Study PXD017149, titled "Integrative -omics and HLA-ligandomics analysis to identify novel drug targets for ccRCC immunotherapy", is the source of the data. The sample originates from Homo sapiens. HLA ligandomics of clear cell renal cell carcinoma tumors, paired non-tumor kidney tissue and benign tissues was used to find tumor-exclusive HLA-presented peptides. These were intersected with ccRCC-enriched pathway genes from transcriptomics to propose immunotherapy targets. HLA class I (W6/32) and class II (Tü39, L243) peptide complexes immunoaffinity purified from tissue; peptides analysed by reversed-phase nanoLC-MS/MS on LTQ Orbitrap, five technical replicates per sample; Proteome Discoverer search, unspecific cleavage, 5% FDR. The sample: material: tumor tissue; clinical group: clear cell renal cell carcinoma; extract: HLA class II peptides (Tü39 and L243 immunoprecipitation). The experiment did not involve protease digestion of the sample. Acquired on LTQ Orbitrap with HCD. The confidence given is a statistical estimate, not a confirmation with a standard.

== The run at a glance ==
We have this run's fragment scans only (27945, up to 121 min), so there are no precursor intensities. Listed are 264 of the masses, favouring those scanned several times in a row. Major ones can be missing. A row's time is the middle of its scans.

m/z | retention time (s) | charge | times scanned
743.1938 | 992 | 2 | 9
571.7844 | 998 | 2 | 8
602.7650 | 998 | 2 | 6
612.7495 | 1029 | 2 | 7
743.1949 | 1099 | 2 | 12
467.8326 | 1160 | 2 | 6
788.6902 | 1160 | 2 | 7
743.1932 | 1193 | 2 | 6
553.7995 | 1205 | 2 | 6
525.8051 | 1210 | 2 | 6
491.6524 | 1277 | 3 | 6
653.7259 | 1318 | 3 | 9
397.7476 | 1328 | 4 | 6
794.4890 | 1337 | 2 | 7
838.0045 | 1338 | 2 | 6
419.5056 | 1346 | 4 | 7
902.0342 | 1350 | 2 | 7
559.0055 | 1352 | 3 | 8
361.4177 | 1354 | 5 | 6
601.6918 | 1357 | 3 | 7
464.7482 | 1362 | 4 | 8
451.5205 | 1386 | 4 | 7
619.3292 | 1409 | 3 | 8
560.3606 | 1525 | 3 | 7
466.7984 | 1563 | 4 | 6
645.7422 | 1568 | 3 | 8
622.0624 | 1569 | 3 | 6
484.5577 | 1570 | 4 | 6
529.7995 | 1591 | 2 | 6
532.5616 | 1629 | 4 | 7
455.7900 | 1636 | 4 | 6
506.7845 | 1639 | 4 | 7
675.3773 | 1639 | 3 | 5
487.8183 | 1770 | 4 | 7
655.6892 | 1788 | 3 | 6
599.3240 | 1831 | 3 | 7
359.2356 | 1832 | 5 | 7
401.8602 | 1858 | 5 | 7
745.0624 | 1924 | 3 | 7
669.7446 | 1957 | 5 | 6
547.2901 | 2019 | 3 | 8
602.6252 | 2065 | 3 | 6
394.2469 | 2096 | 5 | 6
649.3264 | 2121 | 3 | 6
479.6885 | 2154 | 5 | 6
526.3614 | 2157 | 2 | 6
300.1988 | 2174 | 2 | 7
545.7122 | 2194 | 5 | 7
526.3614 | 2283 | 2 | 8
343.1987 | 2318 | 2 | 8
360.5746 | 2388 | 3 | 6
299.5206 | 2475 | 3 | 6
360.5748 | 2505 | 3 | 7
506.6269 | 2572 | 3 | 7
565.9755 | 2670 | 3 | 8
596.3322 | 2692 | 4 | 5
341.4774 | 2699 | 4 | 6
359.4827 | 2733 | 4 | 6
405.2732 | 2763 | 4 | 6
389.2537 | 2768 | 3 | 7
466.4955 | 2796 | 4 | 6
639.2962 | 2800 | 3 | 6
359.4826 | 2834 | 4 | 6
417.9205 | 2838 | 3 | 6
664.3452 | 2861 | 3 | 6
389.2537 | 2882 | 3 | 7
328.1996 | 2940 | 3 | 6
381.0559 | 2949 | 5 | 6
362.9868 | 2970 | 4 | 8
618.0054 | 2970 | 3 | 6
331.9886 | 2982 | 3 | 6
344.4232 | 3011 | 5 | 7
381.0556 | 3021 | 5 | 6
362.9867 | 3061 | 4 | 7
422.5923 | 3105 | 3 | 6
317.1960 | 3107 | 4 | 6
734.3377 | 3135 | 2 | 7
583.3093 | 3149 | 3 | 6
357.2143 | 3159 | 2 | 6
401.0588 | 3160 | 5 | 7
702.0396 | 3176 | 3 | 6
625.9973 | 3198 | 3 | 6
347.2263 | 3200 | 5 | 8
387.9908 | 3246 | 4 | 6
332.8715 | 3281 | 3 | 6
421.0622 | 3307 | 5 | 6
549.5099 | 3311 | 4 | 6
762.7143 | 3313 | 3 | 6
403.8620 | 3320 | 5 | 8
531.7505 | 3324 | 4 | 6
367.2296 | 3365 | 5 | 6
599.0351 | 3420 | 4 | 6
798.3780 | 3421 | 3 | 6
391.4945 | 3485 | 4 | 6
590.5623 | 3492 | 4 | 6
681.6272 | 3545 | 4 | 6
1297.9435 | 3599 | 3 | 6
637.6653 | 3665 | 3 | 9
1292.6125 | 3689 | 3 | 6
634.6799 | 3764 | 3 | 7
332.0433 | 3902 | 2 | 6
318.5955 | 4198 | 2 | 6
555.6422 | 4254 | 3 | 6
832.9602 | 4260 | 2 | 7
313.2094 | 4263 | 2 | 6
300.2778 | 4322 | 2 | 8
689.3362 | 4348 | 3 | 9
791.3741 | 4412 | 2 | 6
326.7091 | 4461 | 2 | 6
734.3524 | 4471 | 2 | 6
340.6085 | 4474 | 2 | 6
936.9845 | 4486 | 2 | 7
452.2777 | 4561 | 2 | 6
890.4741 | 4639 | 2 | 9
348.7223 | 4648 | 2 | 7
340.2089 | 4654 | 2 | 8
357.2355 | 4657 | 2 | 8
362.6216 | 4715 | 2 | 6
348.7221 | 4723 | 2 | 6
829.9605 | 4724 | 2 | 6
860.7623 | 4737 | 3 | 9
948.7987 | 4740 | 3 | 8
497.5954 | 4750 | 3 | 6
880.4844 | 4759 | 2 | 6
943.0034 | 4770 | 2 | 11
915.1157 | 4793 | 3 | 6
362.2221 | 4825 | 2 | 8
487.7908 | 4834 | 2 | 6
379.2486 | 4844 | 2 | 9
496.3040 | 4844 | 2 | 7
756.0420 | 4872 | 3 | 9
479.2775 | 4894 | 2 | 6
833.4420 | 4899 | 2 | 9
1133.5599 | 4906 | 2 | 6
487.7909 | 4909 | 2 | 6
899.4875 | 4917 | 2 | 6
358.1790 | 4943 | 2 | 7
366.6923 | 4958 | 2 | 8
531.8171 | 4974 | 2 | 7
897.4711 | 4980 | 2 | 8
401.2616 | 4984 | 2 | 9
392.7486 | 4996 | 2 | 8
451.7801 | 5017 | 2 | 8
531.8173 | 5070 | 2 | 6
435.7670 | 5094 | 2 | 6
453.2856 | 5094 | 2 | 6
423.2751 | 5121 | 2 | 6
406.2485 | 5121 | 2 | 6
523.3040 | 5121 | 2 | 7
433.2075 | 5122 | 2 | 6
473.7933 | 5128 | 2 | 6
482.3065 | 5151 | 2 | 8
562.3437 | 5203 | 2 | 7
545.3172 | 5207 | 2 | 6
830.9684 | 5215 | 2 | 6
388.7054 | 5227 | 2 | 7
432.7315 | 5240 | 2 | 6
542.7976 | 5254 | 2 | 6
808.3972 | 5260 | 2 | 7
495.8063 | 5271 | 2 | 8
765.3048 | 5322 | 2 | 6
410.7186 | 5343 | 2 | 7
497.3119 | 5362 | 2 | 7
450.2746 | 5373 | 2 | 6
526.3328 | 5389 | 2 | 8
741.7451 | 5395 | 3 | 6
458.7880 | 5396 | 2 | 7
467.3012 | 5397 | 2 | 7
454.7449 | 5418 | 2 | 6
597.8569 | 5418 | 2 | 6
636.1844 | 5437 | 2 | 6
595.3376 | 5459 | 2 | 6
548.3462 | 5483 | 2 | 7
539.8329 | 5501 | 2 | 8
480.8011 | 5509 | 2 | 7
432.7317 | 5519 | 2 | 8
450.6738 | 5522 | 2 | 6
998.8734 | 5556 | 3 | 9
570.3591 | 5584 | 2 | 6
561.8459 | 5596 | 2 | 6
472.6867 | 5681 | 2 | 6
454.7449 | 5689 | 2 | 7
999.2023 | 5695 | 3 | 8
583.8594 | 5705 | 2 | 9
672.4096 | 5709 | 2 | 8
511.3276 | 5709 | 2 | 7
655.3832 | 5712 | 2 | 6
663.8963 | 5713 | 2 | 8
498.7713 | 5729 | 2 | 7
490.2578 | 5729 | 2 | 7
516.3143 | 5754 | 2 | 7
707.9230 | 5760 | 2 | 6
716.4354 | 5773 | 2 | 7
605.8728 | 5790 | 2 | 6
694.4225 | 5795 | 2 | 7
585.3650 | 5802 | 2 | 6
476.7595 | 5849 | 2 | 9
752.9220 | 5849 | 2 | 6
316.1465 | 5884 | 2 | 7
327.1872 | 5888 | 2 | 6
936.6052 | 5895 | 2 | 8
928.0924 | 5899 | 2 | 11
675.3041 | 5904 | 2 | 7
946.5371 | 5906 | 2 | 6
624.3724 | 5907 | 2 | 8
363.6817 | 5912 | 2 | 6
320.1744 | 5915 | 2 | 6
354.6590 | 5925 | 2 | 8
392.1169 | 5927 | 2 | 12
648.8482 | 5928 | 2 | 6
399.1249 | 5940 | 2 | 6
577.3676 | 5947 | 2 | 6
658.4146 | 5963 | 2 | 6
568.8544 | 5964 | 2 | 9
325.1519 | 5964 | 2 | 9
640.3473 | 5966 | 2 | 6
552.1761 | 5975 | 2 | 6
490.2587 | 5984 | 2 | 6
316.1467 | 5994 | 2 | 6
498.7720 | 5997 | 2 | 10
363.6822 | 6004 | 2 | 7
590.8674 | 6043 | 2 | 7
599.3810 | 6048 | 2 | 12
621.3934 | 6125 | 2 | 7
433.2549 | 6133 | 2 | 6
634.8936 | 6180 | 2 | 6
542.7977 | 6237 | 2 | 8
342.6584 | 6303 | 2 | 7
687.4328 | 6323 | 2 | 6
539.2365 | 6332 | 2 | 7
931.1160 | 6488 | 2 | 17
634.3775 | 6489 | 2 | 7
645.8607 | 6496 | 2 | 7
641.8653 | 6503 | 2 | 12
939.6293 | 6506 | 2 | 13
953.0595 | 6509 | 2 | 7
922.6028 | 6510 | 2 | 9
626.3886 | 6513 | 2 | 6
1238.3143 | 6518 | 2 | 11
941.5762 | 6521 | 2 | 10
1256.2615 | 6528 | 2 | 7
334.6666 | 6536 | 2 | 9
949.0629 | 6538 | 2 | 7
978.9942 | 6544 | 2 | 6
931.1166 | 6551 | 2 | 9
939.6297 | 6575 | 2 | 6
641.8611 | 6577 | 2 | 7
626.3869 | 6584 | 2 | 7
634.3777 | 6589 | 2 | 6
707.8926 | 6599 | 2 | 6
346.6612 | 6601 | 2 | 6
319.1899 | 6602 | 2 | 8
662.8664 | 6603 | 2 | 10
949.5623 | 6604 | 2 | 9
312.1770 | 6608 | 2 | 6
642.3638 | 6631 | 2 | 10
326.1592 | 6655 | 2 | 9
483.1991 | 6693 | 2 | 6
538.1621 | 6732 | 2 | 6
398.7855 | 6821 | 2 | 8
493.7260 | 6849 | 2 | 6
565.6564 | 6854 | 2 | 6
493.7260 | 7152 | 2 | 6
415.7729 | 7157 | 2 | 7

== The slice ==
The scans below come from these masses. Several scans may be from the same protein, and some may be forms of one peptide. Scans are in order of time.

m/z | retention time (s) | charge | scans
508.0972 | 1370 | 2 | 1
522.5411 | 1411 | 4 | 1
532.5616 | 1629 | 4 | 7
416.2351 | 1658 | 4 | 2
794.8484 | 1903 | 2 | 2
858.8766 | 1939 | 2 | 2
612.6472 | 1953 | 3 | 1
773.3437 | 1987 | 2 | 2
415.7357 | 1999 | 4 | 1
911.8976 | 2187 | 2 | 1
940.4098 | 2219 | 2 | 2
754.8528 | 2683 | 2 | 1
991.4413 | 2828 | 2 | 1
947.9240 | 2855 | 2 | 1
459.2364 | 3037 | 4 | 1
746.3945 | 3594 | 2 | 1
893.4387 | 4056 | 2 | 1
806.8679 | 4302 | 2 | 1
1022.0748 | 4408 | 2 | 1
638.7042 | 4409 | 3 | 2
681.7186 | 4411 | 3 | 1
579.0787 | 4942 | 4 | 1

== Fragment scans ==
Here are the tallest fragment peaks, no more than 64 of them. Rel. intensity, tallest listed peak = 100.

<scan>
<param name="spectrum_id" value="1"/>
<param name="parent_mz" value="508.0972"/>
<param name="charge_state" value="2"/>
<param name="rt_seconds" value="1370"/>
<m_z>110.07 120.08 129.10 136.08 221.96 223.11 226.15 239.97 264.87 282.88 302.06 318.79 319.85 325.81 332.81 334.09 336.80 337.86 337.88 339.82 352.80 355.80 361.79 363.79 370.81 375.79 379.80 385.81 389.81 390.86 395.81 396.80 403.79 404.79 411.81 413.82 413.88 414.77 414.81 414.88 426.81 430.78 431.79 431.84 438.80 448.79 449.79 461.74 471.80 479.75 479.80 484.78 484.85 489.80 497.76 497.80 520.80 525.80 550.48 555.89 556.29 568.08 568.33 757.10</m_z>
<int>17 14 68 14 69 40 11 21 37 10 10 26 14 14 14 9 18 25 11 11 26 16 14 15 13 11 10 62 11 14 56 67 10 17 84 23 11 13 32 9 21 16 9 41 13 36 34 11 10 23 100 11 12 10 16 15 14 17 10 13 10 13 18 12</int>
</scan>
Candidates, best first: unassigned

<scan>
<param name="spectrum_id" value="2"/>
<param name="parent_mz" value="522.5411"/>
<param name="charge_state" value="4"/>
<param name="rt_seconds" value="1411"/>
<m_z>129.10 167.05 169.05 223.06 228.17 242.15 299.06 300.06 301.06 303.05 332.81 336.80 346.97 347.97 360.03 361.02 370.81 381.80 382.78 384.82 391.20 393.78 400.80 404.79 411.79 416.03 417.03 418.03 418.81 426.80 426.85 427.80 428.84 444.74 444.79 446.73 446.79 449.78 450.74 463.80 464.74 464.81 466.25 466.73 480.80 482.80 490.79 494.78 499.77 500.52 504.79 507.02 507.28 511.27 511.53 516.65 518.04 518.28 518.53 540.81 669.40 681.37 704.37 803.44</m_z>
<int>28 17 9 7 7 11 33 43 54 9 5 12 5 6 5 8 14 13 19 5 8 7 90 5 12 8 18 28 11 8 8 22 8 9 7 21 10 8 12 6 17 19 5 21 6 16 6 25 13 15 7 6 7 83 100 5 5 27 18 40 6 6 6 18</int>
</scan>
Candidates, best first: unassigned

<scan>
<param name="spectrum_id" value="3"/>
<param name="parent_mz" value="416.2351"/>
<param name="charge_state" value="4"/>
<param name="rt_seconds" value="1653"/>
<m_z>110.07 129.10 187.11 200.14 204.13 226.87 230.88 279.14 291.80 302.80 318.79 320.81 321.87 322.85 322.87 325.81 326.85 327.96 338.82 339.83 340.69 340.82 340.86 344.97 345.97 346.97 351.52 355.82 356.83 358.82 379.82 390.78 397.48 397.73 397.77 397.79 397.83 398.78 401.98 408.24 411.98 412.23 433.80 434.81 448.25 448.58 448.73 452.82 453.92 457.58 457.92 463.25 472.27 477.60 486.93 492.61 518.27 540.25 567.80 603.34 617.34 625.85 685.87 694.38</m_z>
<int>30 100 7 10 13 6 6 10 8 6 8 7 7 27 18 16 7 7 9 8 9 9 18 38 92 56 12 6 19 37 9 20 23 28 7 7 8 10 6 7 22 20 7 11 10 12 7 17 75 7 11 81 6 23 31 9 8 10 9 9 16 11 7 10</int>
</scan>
Candidates, best first:
1. DRERIPERVVHAKG	probable, 90%
Annotated peaks:
204.13	y2
412.23	y4
279.14	b4++
448.73	b7++
351.52	b8+++
625.85	b10++
694.38	b11++
463.25	b11+++
486.93	b12+++
187.11	y2-NH3
540.25	b4-NH3
518.27	b8-NH3++
567.80	b9-NH3++
617.34	b10-NH3++
685.87	b11-NH3++
411.98	p-NH3++++
110.07	H immonium

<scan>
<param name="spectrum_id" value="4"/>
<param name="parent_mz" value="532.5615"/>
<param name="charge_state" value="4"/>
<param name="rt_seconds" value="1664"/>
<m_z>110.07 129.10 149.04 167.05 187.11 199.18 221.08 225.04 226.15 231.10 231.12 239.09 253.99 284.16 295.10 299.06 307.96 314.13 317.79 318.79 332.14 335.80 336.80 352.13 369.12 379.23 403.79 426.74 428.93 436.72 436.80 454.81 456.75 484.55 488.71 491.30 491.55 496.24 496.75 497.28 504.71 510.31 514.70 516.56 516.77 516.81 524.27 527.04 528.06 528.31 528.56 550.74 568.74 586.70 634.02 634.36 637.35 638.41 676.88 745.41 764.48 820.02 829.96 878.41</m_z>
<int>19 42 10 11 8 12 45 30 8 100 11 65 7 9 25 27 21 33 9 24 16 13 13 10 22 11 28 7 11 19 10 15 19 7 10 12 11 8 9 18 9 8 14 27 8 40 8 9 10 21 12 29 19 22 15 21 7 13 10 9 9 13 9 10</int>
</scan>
Candidates, best first:
1. ARGPKKHLKRVAAPKHWM(+15.99)	probable, 90%
Annotated peaks:
352.13	y2
676.88	y11++
745.41	y12++
497.28	y12+++
510.31	b5
638.41	b6
820.02	b15++
379.23	b7-H2O++
516.56	p-CH4SO++++
528.06	p-H2O++++
528.31	p-NH3++++
110.07	H immonium
516.81	p-CH4SO++++ 13C
528.56	p-NH3++++ 13C

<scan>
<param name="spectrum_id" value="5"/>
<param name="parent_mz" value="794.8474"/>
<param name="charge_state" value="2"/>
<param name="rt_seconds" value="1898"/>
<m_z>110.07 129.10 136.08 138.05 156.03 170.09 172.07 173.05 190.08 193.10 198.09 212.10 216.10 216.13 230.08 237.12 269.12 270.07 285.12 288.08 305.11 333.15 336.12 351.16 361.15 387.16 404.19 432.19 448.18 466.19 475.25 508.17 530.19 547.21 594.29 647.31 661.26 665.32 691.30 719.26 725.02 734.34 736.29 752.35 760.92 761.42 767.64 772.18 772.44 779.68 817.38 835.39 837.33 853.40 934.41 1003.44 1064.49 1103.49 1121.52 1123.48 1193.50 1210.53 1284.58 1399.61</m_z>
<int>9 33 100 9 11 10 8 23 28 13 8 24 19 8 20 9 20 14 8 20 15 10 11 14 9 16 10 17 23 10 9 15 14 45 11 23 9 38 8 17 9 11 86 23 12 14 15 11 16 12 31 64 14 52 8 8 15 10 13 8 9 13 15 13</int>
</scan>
Candidates, best first:
1. GGTYSKASTPNGYDNG	confident, 99%
Annotated peaks:
190.08	y2
305.11	y3
736.29	y7
837.33	y8
1210.53	y12
216.10	b3
466.19	b5
594.29	b6
665.32	b7
752.35	b8
853.40	b9
1064.49	b11
1121.52	b12
1284.58	b13
1399.61	b14
172.07	y2-H2O
173.05	y2-NH3
288.08	y3-NH3
508.17	y5-NH3
719.26	y7-NH3
1193.50	y12-NH3
198.09	b3-H2O
361.15	b4-H2O
448.18	b5-H2O
647.31	b7-H2O
734.34	b8-H2O
835.39	b9-H2O
691.30	b14-H2O++
212.10	int PN
216.13	int SK
230.08	int DN
269.12	int PNG
336.12	int GYD
432.19	int PNGY
547.21	int PNGYD
661.26	int PNGYDN
136.08	Y immonium

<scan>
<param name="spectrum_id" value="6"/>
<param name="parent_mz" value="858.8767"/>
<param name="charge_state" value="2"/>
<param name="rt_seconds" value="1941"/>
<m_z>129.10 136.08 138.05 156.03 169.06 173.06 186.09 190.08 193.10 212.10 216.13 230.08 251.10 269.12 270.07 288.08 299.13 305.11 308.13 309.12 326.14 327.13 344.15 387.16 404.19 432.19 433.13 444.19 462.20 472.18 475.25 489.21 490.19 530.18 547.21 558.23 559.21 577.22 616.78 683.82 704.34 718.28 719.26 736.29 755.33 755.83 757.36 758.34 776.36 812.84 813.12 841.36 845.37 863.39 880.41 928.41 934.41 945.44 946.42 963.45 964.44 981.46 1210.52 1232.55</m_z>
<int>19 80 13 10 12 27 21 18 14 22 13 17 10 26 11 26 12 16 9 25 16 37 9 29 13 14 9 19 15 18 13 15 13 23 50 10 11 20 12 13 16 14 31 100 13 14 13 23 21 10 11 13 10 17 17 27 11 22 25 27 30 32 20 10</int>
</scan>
Compared with scan 5, this peptide measures about 128.06 Da heavier. Shared peaks include that scan's y2, y3, y7 and y12. Shifted by that mass: that scan's b3 to 344.15 (b4 here), b8 to 880.41 (b9 here), b9 to 981.46 (b10 here).
Candidates, best first:
1. QGGTYSKASTPNGYDNG	probable, 90%
Annotated peaks:
190.08	y2
305.11	y3
736.29	y7
1210.52	y12
186.09	b2
344.15	b4
880.41	b9
981.46	b10
173.06	y2-NH3
288.08	y3-NH3
718.28	y7-H2O
719.26	y7-NH3
169.06	b2-NH3
326.14	b4-H2O
327.13	b4-NH3
489.21	b5-H2O
490.19	b5-NH3
577.22	b6-NH3
704.34	b7-H2O
776.36	b8-NH3
863.39	b9-NH3
963.45	b10-H2O
964.44	b10-NH3
1232.55	b13-NH3
616.78	b13-NH3++
755.33	b15-H2O++
812.84	b16-NH3++
212.10	int PN
216.13	int SK
230.08	int DN
251.10	int YS
269.12	int PNG
432.19	int PNGY
547.21	int PNGYD
136.08	Y immonium
755.83	b15-H2O++ 13C

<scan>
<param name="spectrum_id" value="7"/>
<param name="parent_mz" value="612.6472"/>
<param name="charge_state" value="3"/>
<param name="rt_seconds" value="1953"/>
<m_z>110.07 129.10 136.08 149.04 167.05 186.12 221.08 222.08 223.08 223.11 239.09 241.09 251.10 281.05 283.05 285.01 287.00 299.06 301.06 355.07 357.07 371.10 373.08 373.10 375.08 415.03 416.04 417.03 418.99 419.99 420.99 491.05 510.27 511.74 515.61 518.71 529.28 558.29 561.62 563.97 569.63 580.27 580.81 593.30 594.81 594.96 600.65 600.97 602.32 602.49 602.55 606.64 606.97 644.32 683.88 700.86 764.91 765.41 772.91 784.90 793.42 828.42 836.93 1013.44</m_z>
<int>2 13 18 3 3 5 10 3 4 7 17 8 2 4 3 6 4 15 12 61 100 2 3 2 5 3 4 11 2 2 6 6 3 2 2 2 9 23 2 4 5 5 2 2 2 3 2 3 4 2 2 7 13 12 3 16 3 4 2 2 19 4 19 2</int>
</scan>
Candidates, best first:
1. YSGKIKHWNRFRDE	confident, 99%
Annotated peaks:
511.74	y7++
580.27	y8++
644.32	y9++
700.86	y10++
764.91	y11++
510.27	y11+++
793.42	y12++
529.28	y12+++
836.93	y13++
558.29	y13+++
251.10	b2
784.90	y12-NH3++
828.42	y13-NH3++
223.11	a2
606.64	p-H2O+++
606.97	p-NH3+++
110.07	H immonium
136.08	Y immonium
765.41	y11++ 13C

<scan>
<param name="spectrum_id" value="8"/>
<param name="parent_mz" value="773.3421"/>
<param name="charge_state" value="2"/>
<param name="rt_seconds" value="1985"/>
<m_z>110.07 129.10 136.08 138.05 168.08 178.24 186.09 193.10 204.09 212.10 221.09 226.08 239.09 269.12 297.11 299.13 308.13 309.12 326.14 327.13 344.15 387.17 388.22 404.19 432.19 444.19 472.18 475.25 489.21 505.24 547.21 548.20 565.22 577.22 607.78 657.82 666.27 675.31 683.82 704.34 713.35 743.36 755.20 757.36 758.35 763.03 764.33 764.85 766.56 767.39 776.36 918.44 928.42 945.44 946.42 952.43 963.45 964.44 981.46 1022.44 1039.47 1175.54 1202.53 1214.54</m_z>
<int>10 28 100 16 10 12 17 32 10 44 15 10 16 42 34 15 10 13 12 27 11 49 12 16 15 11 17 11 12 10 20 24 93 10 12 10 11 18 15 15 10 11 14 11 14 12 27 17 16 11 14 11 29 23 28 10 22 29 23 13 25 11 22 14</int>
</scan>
Relative to scan 6, this peptide measures about 171.07 Da lighter. The peaks in common include scan 6's b2, b4 and b10. Moved by the same mass: scan 6's y7 to 565.22 (y5 here), y12 to 1039.47 (y10 here).
Candidates, best first:
1. QGGTYSKASTPNGYD	confident, 99%
Annotated peaks:
297.11	y2
565.22	y5
666.27	y6
952.43	y9
1039.47	y10
1202.53	y11
186.09	b2
344.15	b4
981.46	b10
547.21	y5-H2O
548.20	y5-NH3
1022.44	y10-NH3
168.08	b2-H2O
226.08	b3-NH3
326.14	b4-H2O
327.13	b4-NH3
489.21	b5-H2O
577.22	b6-NH3
704.34	b7-H2O
776.36	b8-NH3
963.45	b10-H2O
964.44	b10-NH3
1175.54	b12-NH3
193.10	int GY-CO
212.10	int PN
221.09	int GY
269.12	int PNG
388.22	int KAST
432.19	int PNGY
136.08	Y immonium

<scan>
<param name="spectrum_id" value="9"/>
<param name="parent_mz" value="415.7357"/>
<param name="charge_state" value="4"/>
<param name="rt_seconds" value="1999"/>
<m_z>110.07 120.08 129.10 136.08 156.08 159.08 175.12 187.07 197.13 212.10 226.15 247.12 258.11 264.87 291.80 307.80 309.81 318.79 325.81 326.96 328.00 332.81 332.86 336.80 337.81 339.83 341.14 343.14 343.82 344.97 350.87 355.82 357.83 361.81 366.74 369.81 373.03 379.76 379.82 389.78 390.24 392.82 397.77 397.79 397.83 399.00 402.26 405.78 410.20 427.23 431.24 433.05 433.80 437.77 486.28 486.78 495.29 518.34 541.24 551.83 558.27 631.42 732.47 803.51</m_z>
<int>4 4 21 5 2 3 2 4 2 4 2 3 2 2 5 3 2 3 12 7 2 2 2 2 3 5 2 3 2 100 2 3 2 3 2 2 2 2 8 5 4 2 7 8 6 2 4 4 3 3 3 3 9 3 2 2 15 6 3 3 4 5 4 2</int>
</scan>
Candidates, best first:
1. SKPNMIDAATLKSRK	confident, 99%
Annotated peaks:
390.24	y3
518.34	y4
631.42	y5
732.47	y6
366.74	y6++
803.51	y7
402.26	y7++
437.77	y8++
495.29	y9++
551.83	y10++
427.23	b4
558.27	b5
129.10	y1-H2O
486.28	y9-H2O++
410.20	b4-NH3
541.24	b5-NH3
486.78	y9-H2O++ 13C

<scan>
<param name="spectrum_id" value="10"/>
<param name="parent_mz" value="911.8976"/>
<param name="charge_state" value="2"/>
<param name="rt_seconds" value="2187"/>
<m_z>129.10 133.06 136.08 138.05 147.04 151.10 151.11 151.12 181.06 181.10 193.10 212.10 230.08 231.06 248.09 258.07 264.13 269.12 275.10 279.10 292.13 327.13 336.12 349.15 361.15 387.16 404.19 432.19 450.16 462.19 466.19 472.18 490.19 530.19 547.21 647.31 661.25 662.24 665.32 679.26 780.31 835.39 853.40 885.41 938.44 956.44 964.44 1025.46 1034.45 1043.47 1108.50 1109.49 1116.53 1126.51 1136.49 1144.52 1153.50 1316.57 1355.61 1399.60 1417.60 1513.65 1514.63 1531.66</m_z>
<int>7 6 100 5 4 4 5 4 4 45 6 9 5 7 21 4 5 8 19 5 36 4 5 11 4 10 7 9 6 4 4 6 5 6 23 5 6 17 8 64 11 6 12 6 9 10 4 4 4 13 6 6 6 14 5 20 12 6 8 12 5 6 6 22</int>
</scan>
Candidates, best first:
1. YQGGTYSKASTPNGYDN	confident, 99%
Annotated peaks:
133.06	y1
248.09	y2
679.26	y6
780.31	y7
1153.50	y11
1316.57	y12
1417.60	y13
1531.66	y15
292.13	b2
349.15	b3
885.41	b8
956.44	b9
1043.47	b10
1144.52	b11
1355.61	b13
230.08	y2-H2O
231.06	y2-NH3
450.16	y4-H2O
661.25	y6-H2O
662.24	y6-NH3
1136.49	y11-NH3
1399.60	y13-H2O
1513.65	y15-H2O
1514.63	y15-NH3
275.10	b2-NH3
490.19	b5-NH3
938.44	b9-H2O
1025.46	b10-H2O
1126.51	b11-H2O
264.13	a2
1116.53	a11
212.10	int PN
269.12	int PNG
279.10	int YD
336.12	int GYD
432.19	int PNGY
547.21	int PNGYD
136.08	Y immonium

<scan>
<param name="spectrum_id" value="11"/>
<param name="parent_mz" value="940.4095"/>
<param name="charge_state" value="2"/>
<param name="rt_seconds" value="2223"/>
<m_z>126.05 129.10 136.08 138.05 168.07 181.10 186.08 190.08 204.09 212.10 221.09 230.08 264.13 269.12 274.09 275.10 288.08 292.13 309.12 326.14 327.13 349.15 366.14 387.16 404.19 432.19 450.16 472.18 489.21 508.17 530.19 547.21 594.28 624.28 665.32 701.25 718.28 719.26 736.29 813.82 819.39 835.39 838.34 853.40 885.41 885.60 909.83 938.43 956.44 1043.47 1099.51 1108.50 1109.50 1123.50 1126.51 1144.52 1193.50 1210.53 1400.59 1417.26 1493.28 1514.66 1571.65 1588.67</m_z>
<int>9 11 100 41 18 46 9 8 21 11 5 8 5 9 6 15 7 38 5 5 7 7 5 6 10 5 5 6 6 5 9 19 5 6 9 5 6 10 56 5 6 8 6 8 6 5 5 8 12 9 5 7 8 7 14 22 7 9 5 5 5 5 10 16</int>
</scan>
Relative to scan 10, the neutral mass is about 57.02 Da heavier. The peaks in common include that scan's b2, b3, b8, b9, b10 and b11. Shifted by that mass: scan 10's y1 to 190.08 (y2 here), y6 to 736.29 (y7 here), y11 to 1210.53 (y12 here), y15 to 1588.67 (y16 here).
Candidates, best first:
1. YQGGTYSKASTPNGYDNG	confident, 99%
Annotated peaks:
190.08	y2
736.29	y7
1123.50	y11
1210.53	y12
1588.67	y16
292.13	b2
349.15	b3
885.41	b8
956.44	b9
1043.47	b10
1144.52	b11
288.08	y3-NH3
450.16	y4-H2O
508.17	y5-NH3
718.28	y7-H2O
719.26	y7-NH3
1193.50	y12-NH3
1571.65	y16-NH3
275.10	b2-NH3
489.21	b5-H2O
938.43	b9-H2O
1126.51	b11-H2O
264.13	a2
212.10	int PN
221.09	int GY
230.08	int DN
269.12	int PNG
432.19	int PNGY
547.21	int PNGYD
136.08	Y immonium

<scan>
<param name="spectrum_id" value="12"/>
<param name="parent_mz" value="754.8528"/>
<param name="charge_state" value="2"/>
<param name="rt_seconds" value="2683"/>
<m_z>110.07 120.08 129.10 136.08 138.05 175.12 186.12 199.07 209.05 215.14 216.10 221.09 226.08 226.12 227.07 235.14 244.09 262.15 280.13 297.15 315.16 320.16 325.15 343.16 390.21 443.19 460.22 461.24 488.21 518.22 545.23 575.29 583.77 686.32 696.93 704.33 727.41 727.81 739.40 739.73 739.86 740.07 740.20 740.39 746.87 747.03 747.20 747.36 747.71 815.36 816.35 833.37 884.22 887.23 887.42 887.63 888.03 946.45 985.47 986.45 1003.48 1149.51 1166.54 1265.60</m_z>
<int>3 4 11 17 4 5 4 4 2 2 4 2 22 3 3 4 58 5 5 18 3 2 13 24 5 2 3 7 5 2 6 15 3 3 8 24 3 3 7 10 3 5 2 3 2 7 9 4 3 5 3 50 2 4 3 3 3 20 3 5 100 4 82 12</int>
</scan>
Candidates, best first:
1. ENVYGLEENAQSR	confident, 99%
Annotated peaks:
175.12	y1
262.15	y2
390.21	y3
461.24	y4
575.29	y5
704.33	y6
833.37	y7
946.45	y8
1003.48	y9
1166.54	y10
583.77	y10++
1265.60	y11
244.09	b2
343.16	b3
686.32	y6-H2O
815.36	y7-H2O
816.35	y7-NH3
985.47	y9-H2O
986.45	y9-NH3
1149.51	y10-NH3
226.08	b2-H2O
227.07	b2-NH3
325.15	b3-H2O
488.21	b4-H2O
545.23	b5-H2O
216.10	a2
315.16	a3
221.09	int YG
320.16	int VYG
136.08	Y immonium

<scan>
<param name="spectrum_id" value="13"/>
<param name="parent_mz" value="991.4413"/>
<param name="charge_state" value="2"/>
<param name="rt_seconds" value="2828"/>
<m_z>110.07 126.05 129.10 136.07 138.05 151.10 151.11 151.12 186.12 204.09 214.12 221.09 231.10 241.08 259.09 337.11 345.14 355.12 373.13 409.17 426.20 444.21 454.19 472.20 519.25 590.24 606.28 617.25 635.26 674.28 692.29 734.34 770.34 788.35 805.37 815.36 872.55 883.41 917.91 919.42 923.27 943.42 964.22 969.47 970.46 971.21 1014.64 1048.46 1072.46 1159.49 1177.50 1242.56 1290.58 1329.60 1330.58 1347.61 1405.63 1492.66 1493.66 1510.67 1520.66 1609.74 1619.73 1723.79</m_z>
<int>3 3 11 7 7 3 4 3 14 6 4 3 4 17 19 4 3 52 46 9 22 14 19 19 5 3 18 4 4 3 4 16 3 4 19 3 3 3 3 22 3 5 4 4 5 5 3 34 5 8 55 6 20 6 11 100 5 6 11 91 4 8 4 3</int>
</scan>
Candidates, best first:
1. EENVYGLEENAQSRQES	confident, 99%
Annotated peaks:
519.25	y4
606.28	y5
734.34	y6
919.42	y8
1048.46	y9
1290.58	y11
1347.61	y12
1510.67	y13
1609.74	y14
1723.79	y15
259.09	b2
373.13	b3
472.20	b4
635.26	b5
692.29	b6
805.37	b7
1177.50	b10
1619.73	b14
1329.60	y12-H2O
1330.58	y12-NH3
1492.66	y13-H2O
1493.66	y13-NH3
917.91	y16-H2O++
241.08	b2-H2O
355.12	b3-H2O
454.19	b4-H2O
617.25	b5-H2O
674.28	b6-H2O
788.35	b7-NH3
1159.49	b10-H2O
231.10	a2
345.14	a3
444.21	a4
186.12	int NV-CO
214.12	int NV
221.09	int YG
136.07	Y immonium

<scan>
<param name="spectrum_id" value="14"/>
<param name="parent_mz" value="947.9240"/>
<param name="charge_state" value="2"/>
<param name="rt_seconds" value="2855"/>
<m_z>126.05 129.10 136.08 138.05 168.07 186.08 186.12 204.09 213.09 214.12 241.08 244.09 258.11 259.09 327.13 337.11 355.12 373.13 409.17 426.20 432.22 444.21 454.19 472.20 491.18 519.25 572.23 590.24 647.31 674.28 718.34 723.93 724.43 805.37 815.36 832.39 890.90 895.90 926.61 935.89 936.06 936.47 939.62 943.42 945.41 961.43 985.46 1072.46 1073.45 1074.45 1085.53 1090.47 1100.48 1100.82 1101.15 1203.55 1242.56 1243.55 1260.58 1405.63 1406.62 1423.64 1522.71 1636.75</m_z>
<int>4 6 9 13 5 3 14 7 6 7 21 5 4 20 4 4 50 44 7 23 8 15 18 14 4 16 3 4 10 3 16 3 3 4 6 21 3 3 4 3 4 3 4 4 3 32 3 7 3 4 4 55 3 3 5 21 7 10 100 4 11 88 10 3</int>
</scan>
Against scan 13, the neutral mass is about 87.03 Da lighter. Shared peaks include that scan's b2, b3, b4 and b7. Shifted by that mass: scan 13's y4 to 432.22 (y3 here), y5 to 519.25 (y4 here), y6 to 647.31 (y5 here), y8 to 832.39 (y7 here), y9 to 961.43 (y8 here).
Candidates, best first:
1. EENVYGLEENAQSRQE	confident, 99%
Annotated peaks:
432.22	y3
519.25	y4
647.31	y5
718.34	y6
832.39	y7
961.43	y8
1090.47	y9
1203.55	y10
1260.58	y11
1423.64	y12
1522.71	y13
1636.75	y14
259.09	b2
373.13	b3
472.20	b4
805.37	b7
258.11	y2-H2O
815.36	y7-NH3
943.42	y8-H2O
1072.46	y9-H2O
1073.45	y9-NH3
1242.56	y11-H2O
1243.55	y11-NH3
1405.63	y12-H2O
1406.62	y12-NH3
241.08	b2-H2O
355.12	b3-H2O
454.19	b4-H2O
674.28	b6-H2O
444.21	a4
186.12	int NV-CO
214.12	int NV
244.09	int EN
136.08	Y immonium
1074.45	y9-NH3 13C

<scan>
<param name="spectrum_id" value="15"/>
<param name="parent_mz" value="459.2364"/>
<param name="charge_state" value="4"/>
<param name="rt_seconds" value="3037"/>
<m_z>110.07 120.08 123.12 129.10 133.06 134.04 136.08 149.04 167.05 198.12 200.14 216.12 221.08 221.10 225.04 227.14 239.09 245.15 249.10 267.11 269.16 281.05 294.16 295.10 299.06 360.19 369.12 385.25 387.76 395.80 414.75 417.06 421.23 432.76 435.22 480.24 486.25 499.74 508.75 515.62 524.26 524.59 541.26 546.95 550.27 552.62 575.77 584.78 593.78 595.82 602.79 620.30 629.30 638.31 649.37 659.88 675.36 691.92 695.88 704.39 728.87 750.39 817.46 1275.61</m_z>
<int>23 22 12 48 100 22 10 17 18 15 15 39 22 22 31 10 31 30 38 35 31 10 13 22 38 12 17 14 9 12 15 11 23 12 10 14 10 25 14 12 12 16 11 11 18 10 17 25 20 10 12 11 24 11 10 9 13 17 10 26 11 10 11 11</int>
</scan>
Candidates, best first:
1. EHGIRFFETSAKANIN	probable, 90%
Annotated peaks:
133.06	y1
360.19	y3
267.11	b2
508.75	b8++
602.79	b10++
1275.61	b11
638.31	b11++
249.10	b2-H2O
435.22	b7-H2O++
499.74	b8-H2O++
550.27	b9-H2O++
593.78	b10-H2O++
629.30	b11-H2O++
728.87	b13-H2O++
110.07	H immonium
120.08	F immonium

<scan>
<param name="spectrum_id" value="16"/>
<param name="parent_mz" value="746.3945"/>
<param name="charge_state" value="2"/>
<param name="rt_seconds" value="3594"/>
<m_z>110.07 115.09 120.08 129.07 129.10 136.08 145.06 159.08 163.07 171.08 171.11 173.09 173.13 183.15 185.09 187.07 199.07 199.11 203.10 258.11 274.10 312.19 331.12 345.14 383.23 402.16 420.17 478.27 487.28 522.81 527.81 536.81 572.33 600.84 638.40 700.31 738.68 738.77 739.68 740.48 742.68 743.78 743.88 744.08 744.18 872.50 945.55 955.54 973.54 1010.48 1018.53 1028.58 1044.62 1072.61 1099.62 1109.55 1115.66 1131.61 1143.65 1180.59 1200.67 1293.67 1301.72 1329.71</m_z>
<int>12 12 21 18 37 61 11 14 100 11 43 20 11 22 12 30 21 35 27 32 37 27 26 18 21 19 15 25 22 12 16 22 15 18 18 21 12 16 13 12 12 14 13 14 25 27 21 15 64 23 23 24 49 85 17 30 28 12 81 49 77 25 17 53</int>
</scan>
Candidates, best first:
1. TPIAVRFSTVAGESG	confident, 99%
Annotated peaks:
163.07	y2
420.17	y5
1010.48	y10
1109.55	y11
1180.59	y12
1293.67	y13
199.11	b2
312.19	b3
383.23	b4
638.40	b6
872.50	b8
973.54	b9
487.28	b9++
1072.61	b10
536.81	b10++
1143.65	b11
572.33	b11++
1200.67	b12
600.84	b12++
1329.71	b13
145.06	y2-H2O
274.10	y3-H2O
331.12	y4-H2O
402.16	y5-H2O
955.54	b9-H2O
478.27	b9-H2O++
527.81	b10-H2O++
171.11	a2
945.55	a9
1044.62	a10
1115.66	a11
1301.72	a13
129.07	int AG
159.08	int GE-CO
187.07	int GE
258.11	int AGE
345.14	int AGES
120.08	F immonium

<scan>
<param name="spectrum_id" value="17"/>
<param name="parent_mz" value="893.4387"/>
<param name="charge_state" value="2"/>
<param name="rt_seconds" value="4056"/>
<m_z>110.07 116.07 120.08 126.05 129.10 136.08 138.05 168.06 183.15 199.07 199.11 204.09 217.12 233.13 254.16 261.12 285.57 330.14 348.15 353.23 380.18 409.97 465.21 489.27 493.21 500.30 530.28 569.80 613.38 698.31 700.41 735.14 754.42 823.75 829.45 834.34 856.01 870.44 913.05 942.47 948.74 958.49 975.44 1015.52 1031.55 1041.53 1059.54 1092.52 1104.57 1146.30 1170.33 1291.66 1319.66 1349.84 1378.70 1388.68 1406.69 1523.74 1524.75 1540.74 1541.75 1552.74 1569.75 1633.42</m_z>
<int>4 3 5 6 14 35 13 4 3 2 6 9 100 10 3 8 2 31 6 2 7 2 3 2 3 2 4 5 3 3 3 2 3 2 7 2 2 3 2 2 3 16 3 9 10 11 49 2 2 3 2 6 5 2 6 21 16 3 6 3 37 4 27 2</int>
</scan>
Candidates, best first:
1. RPVFLSEETPYSYPT	confident, 99%
Annotated peaks:
217.12	y2
380.18	y3
254.16	b2
353.23	b3
500.30	b4
613.38	b5
700.41	b6
829.45	b7
958.49	b8
1059.54	b9
530.28	b9++
1319.66	b11
1406.69	b12
1569.75	b13
199.11	y2-H2O
1041.53	b9-H2O
569.80	b10-H2O++
1388.68	b12-H2O
1552.74	b13-NH3
1031.55	a9
1291.66	a11
1378.70	a12
1541.75	a13
233.13	int PY-CO
261.12	int PY
330.14	int PYS-H2O
348.15	int PYS
120.08	F immonium
136.08	Y immonium

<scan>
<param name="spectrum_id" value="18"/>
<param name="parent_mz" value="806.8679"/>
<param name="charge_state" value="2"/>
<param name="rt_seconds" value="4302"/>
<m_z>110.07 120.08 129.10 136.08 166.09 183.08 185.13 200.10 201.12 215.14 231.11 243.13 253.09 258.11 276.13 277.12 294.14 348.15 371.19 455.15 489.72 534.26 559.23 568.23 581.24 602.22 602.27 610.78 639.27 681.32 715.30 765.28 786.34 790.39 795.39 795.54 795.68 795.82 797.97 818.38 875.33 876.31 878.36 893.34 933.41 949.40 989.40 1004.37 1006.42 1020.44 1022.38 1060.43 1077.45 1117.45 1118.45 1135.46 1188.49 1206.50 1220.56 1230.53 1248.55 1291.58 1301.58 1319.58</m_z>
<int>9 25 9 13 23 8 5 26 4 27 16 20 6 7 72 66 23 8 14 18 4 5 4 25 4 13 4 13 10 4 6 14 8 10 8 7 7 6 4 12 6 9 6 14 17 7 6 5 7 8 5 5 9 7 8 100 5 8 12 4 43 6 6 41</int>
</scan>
Candidates, best first:
1. LEQYFHDSDLAQF	confident, 99%
Annotated peaks:
166.09	y1
294.14	y2
243.13	b2
371.19	b3
534.26	b4
681.32	b5
818.38	b6
933.41	b7
1020.44	b8
1135.46	b9
568.23	b9++
1248.55	b10
1319.58	b11
276.13	y2-H2O
277.12	y2-NH3
348.15	y3-NH3
1117.45	b9-H2O
559.23	b9-H2O++
1230.53	b10-H2O
1301.58	b11-H2O
215.14	a2
790.39	a6
1220.56	a10
1291.58	a11
185.13	int LA
200.10	int AQ
253.09	int HD
258.11	int EQ
455.15	int HDSD
110.07	H immonium
120.08	F immonium
136.08	Y immonium
1118.45	b9-H2O 13C

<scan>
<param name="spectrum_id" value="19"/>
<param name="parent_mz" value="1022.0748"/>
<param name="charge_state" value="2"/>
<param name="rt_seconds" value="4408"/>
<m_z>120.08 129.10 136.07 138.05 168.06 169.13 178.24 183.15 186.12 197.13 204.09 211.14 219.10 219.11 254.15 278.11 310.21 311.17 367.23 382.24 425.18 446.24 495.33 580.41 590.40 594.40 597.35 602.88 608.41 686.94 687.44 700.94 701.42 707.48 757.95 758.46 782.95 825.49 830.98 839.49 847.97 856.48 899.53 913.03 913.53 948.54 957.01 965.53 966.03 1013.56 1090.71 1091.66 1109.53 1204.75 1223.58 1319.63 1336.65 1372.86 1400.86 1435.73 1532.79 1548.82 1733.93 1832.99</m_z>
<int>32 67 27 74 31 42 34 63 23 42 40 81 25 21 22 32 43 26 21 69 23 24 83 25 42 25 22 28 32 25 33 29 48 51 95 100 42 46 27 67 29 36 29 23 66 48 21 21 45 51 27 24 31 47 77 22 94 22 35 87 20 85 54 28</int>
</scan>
Candidates, best first:
1. IPVGKLVLNRNPVNYFAE	confident, 99%
Annotated peaks:
219.10	y2
1109.53	y9
1223.58	y10
1336.65	y11
1435.73	y12
1548.82	y13
1733.93	y15
1832.99	y16
965.53	y17++
211.14	b2
310.21	b3
367.23	b4
495.33	b5
608.41	b6
707.48	b7
1090.71	b10
1204.75	b11
602.88	b11++
1400.86	b13
700.94	b13++
757.95	b14++
839.49	b15++
913.03	b16++
948.54	b17++
1319.63	y11-NH3
957.01	y17-NH3++
590.40	b6-H2O
830.98	b15-NH3++
183.15	a2
580.41	a6
1372.86	a13
1013.56	p-NH3++
169.13	int PV-CO
186.12	int GK
197.13	int PV
219.11	int FA
254.15	int PVG
278.11	int NY
311.17	int NPV
382.24	int PVGK
425.18	int NYF
594.40	int PVGKLV
120.08	F immonium
136.07	Y immonium
758.46	b14++ 13C
966.03	y17++ 13C

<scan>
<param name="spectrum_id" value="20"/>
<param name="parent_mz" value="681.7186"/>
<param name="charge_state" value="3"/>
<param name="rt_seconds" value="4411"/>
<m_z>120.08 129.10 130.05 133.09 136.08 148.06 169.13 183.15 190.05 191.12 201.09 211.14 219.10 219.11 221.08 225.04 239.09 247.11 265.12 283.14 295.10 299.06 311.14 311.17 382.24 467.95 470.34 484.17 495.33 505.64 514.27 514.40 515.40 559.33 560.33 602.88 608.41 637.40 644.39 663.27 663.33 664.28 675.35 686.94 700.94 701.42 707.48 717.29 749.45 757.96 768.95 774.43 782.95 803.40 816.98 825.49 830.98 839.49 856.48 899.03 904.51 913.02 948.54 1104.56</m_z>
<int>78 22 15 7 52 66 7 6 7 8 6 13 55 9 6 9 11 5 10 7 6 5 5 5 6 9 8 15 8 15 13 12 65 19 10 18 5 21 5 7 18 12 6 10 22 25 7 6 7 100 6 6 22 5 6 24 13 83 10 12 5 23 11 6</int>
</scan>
The same neutral mass as scan 19, in a different charge state and at about the same time. The peaks in common include scan 19's b7, b11++, b13++, b14++, b15++, b16++, b17++ and y2.
Candidates, best first:
1. IPVGKLVLNRNPVNYFAE	confident, 99%
Annotated peaks:
148.06	y1
219.10	y2
211.14	b2
495.33	b5
608.41	b6
707.48	b7
602.88	b11++
700.94	b13++
757.96	b14++
839.49	b15++
913.02	b16++
948.54	b17++
130.05	y1-H2O
201.09	y2-H2O
749.45	b14-NH3++
830.98	b15-NH3++
904.51	b16-NH3++
183.15	a2
191.12	int FA-CO
219.11	int FA
283.14	int YF-CO
311.14	int YF
311.17	int NPV
382.24	int PVGK
120.08	F immonium
136.08	Y immonium

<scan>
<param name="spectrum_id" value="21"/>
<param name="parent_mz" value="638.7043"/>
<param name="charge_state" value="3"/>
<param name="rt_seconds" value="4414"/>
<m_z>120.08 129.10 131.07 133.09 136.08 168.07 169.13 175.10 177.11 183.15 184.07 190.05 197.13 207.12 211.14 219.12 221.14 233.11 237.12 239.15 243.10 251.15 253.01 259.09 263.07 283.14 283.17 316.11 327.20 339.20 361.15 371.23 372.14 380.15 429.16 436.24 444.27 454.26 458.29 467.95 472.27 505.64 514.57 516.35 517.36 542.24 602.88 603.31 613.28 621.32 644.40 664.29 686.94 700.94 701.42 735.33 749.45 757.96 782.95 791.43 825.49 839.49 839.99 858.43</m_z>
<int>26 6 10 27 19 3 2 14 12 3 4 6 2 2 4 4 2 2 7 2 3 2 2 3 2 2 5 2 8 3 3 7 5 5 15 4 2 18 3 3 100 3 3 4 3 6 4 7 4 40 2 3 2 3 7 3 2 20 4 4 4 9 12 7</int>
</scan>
Relative to scan 20, this peptide measures about 129.04 Da lighter. Shared peaks include scan 20's b2, b11++, b13++, b14++ and b15++.
Candidates, best first:
1. IPVGKLVLNRNPVNYFA	probable, 90%
Annotated peaks:
237.12	y2
211.14	b2
602.88	b11++
700.94	b13++
757.96	b14++
839.49	b15++
749.45	b14-NH3++
183.15	a2
120.08	F immonium
136.08	Y immonium
839.99	b15++ 13C

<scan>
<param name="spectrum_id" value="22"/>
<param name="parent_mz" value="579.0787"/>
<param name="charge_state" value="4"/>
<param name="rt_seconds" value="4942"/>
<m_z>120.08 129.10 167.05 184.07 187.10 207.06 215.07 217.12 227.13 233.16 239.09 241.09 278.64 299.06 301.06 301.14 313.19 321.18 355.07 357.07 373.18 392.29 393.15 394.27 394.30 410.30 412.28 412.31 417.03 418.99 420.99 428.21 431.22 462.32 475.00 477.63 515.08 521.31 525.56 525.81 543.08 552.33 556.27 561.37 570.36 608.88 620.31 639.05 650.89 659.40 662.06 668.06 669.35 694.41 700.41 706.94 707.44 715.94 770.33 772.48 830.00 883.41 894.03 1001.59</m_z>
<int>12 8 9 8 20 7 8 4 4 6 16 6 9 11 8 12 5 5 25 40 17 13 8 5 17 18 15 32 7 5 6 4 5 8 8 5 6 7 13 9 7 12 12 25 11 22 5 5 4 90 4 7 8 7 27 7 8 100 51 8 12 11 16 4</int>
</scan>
Candidates, best first:
1. (+42.01)-GDPSKQDILTIFKRLRSVPT	confident, 99%
Annotated peaks:
217.12	y2
552.33	y9++
608.88	y10++
659.40	y11++
715.94	y12++
477.63	y12+++
772.48	y13++
830.00	y14++
894.03	y15++
639.05	y16+++
1001.59	y17++
668.06	y17+++
700.41	y18+++
525.56	y18++++
215.07	b2
770.33	b7
883.41	b8
650.89	y11-NH3++
706.94	y12-H2O++
707.44	y12-NH3++
313.19	int PSK
428.21	int DPSK
556.27	int PSKQD
669.35	int PSKQDI
120.08	F immonium
525.81	y18++++ 13C

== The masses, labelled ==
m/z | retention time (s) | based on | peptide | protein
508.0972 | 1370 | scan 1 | unlabelled | -
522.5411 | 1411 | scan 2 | unlabelled | -
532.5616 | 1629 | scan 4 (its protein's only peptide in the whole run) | ARGPKKHLKRVAAPKHWM(+15.99) | RPS4X (or a close relative) (rests on one peptide)
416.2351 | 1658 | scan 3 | DRERIPERVVHAKG | CAT
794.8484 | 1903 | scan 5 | GGTYSKASTPNGYDNG | FGG
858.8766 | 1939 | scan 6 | QGGTYSKASTPNGYDNG | FGG
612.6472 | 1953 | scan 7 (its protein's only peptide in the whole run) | YSGKIKHWNRFRDE | SPOCK2 (rests on one peptide)
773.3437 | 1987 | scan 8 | QGGTYSKASTPNGYD | FGG
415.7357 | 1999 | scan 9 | SKPNMIDAATLKSRK | FGG
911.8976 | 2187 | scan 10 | YQGGTYSKASTPNGYDN | FGG
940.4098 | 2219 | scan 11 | YQGGTYSKASTPNGYDNG | FGG
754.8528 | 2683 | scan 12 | ENVYGLEENAQSR | GIMAP1
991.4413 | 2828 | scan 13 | EENVYGLEENAQSRQES | GIMAP1
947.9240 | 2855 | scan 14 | EENVYGLEENAQSRQE | GIMAP1
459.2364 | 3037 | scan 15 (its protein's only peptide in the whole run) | EHGIRFFETSAKANIN | RAB10 (rests on one peptide)
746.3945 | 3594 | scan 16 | TPIAVRFSTVAGESG | CAT
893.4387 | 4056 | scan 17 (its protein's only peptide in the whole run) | RPVFLSEETPYSYPT | PXN (rests on one peptide)
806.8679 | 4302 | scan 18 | LEQYFHDSDLAQF | TPP1
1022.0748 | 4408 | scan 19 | IPVGKLVLNRNPVNYFAE | CAT
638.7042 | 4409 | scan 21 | IPVGKLVLNRNPVNYFA | CAT
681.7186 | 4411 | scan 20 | IPVGKLVLNRNPVNYFAE | CAT
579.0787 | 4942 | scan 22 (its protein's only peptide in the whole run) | (+42.01)-GDPSKQDILTIFKRLRSVPT | ARFGAP3 (rests on one peptide)

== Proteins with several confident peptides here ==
- Scans 3, 16, 19, 20 and 21: 4 peptides of Catalase (CAT, P04040). These scans cover residues 65-78, 107-121 and 311-328 of its 527 residues.
- Scans 5, 6, 8, 9, 10 and 11: 6 peptides of Fibrinogen gamma chain (FGG, P02679). These scans cover residues 100-114 and 375-392 of its 453 residues.
- Scans 12, 13 and 14: 3 peptides of GTPase IMAP family member 1 (GIMAP1, Q8WWP7). These scans cover residues 10-26 of its 306 residues.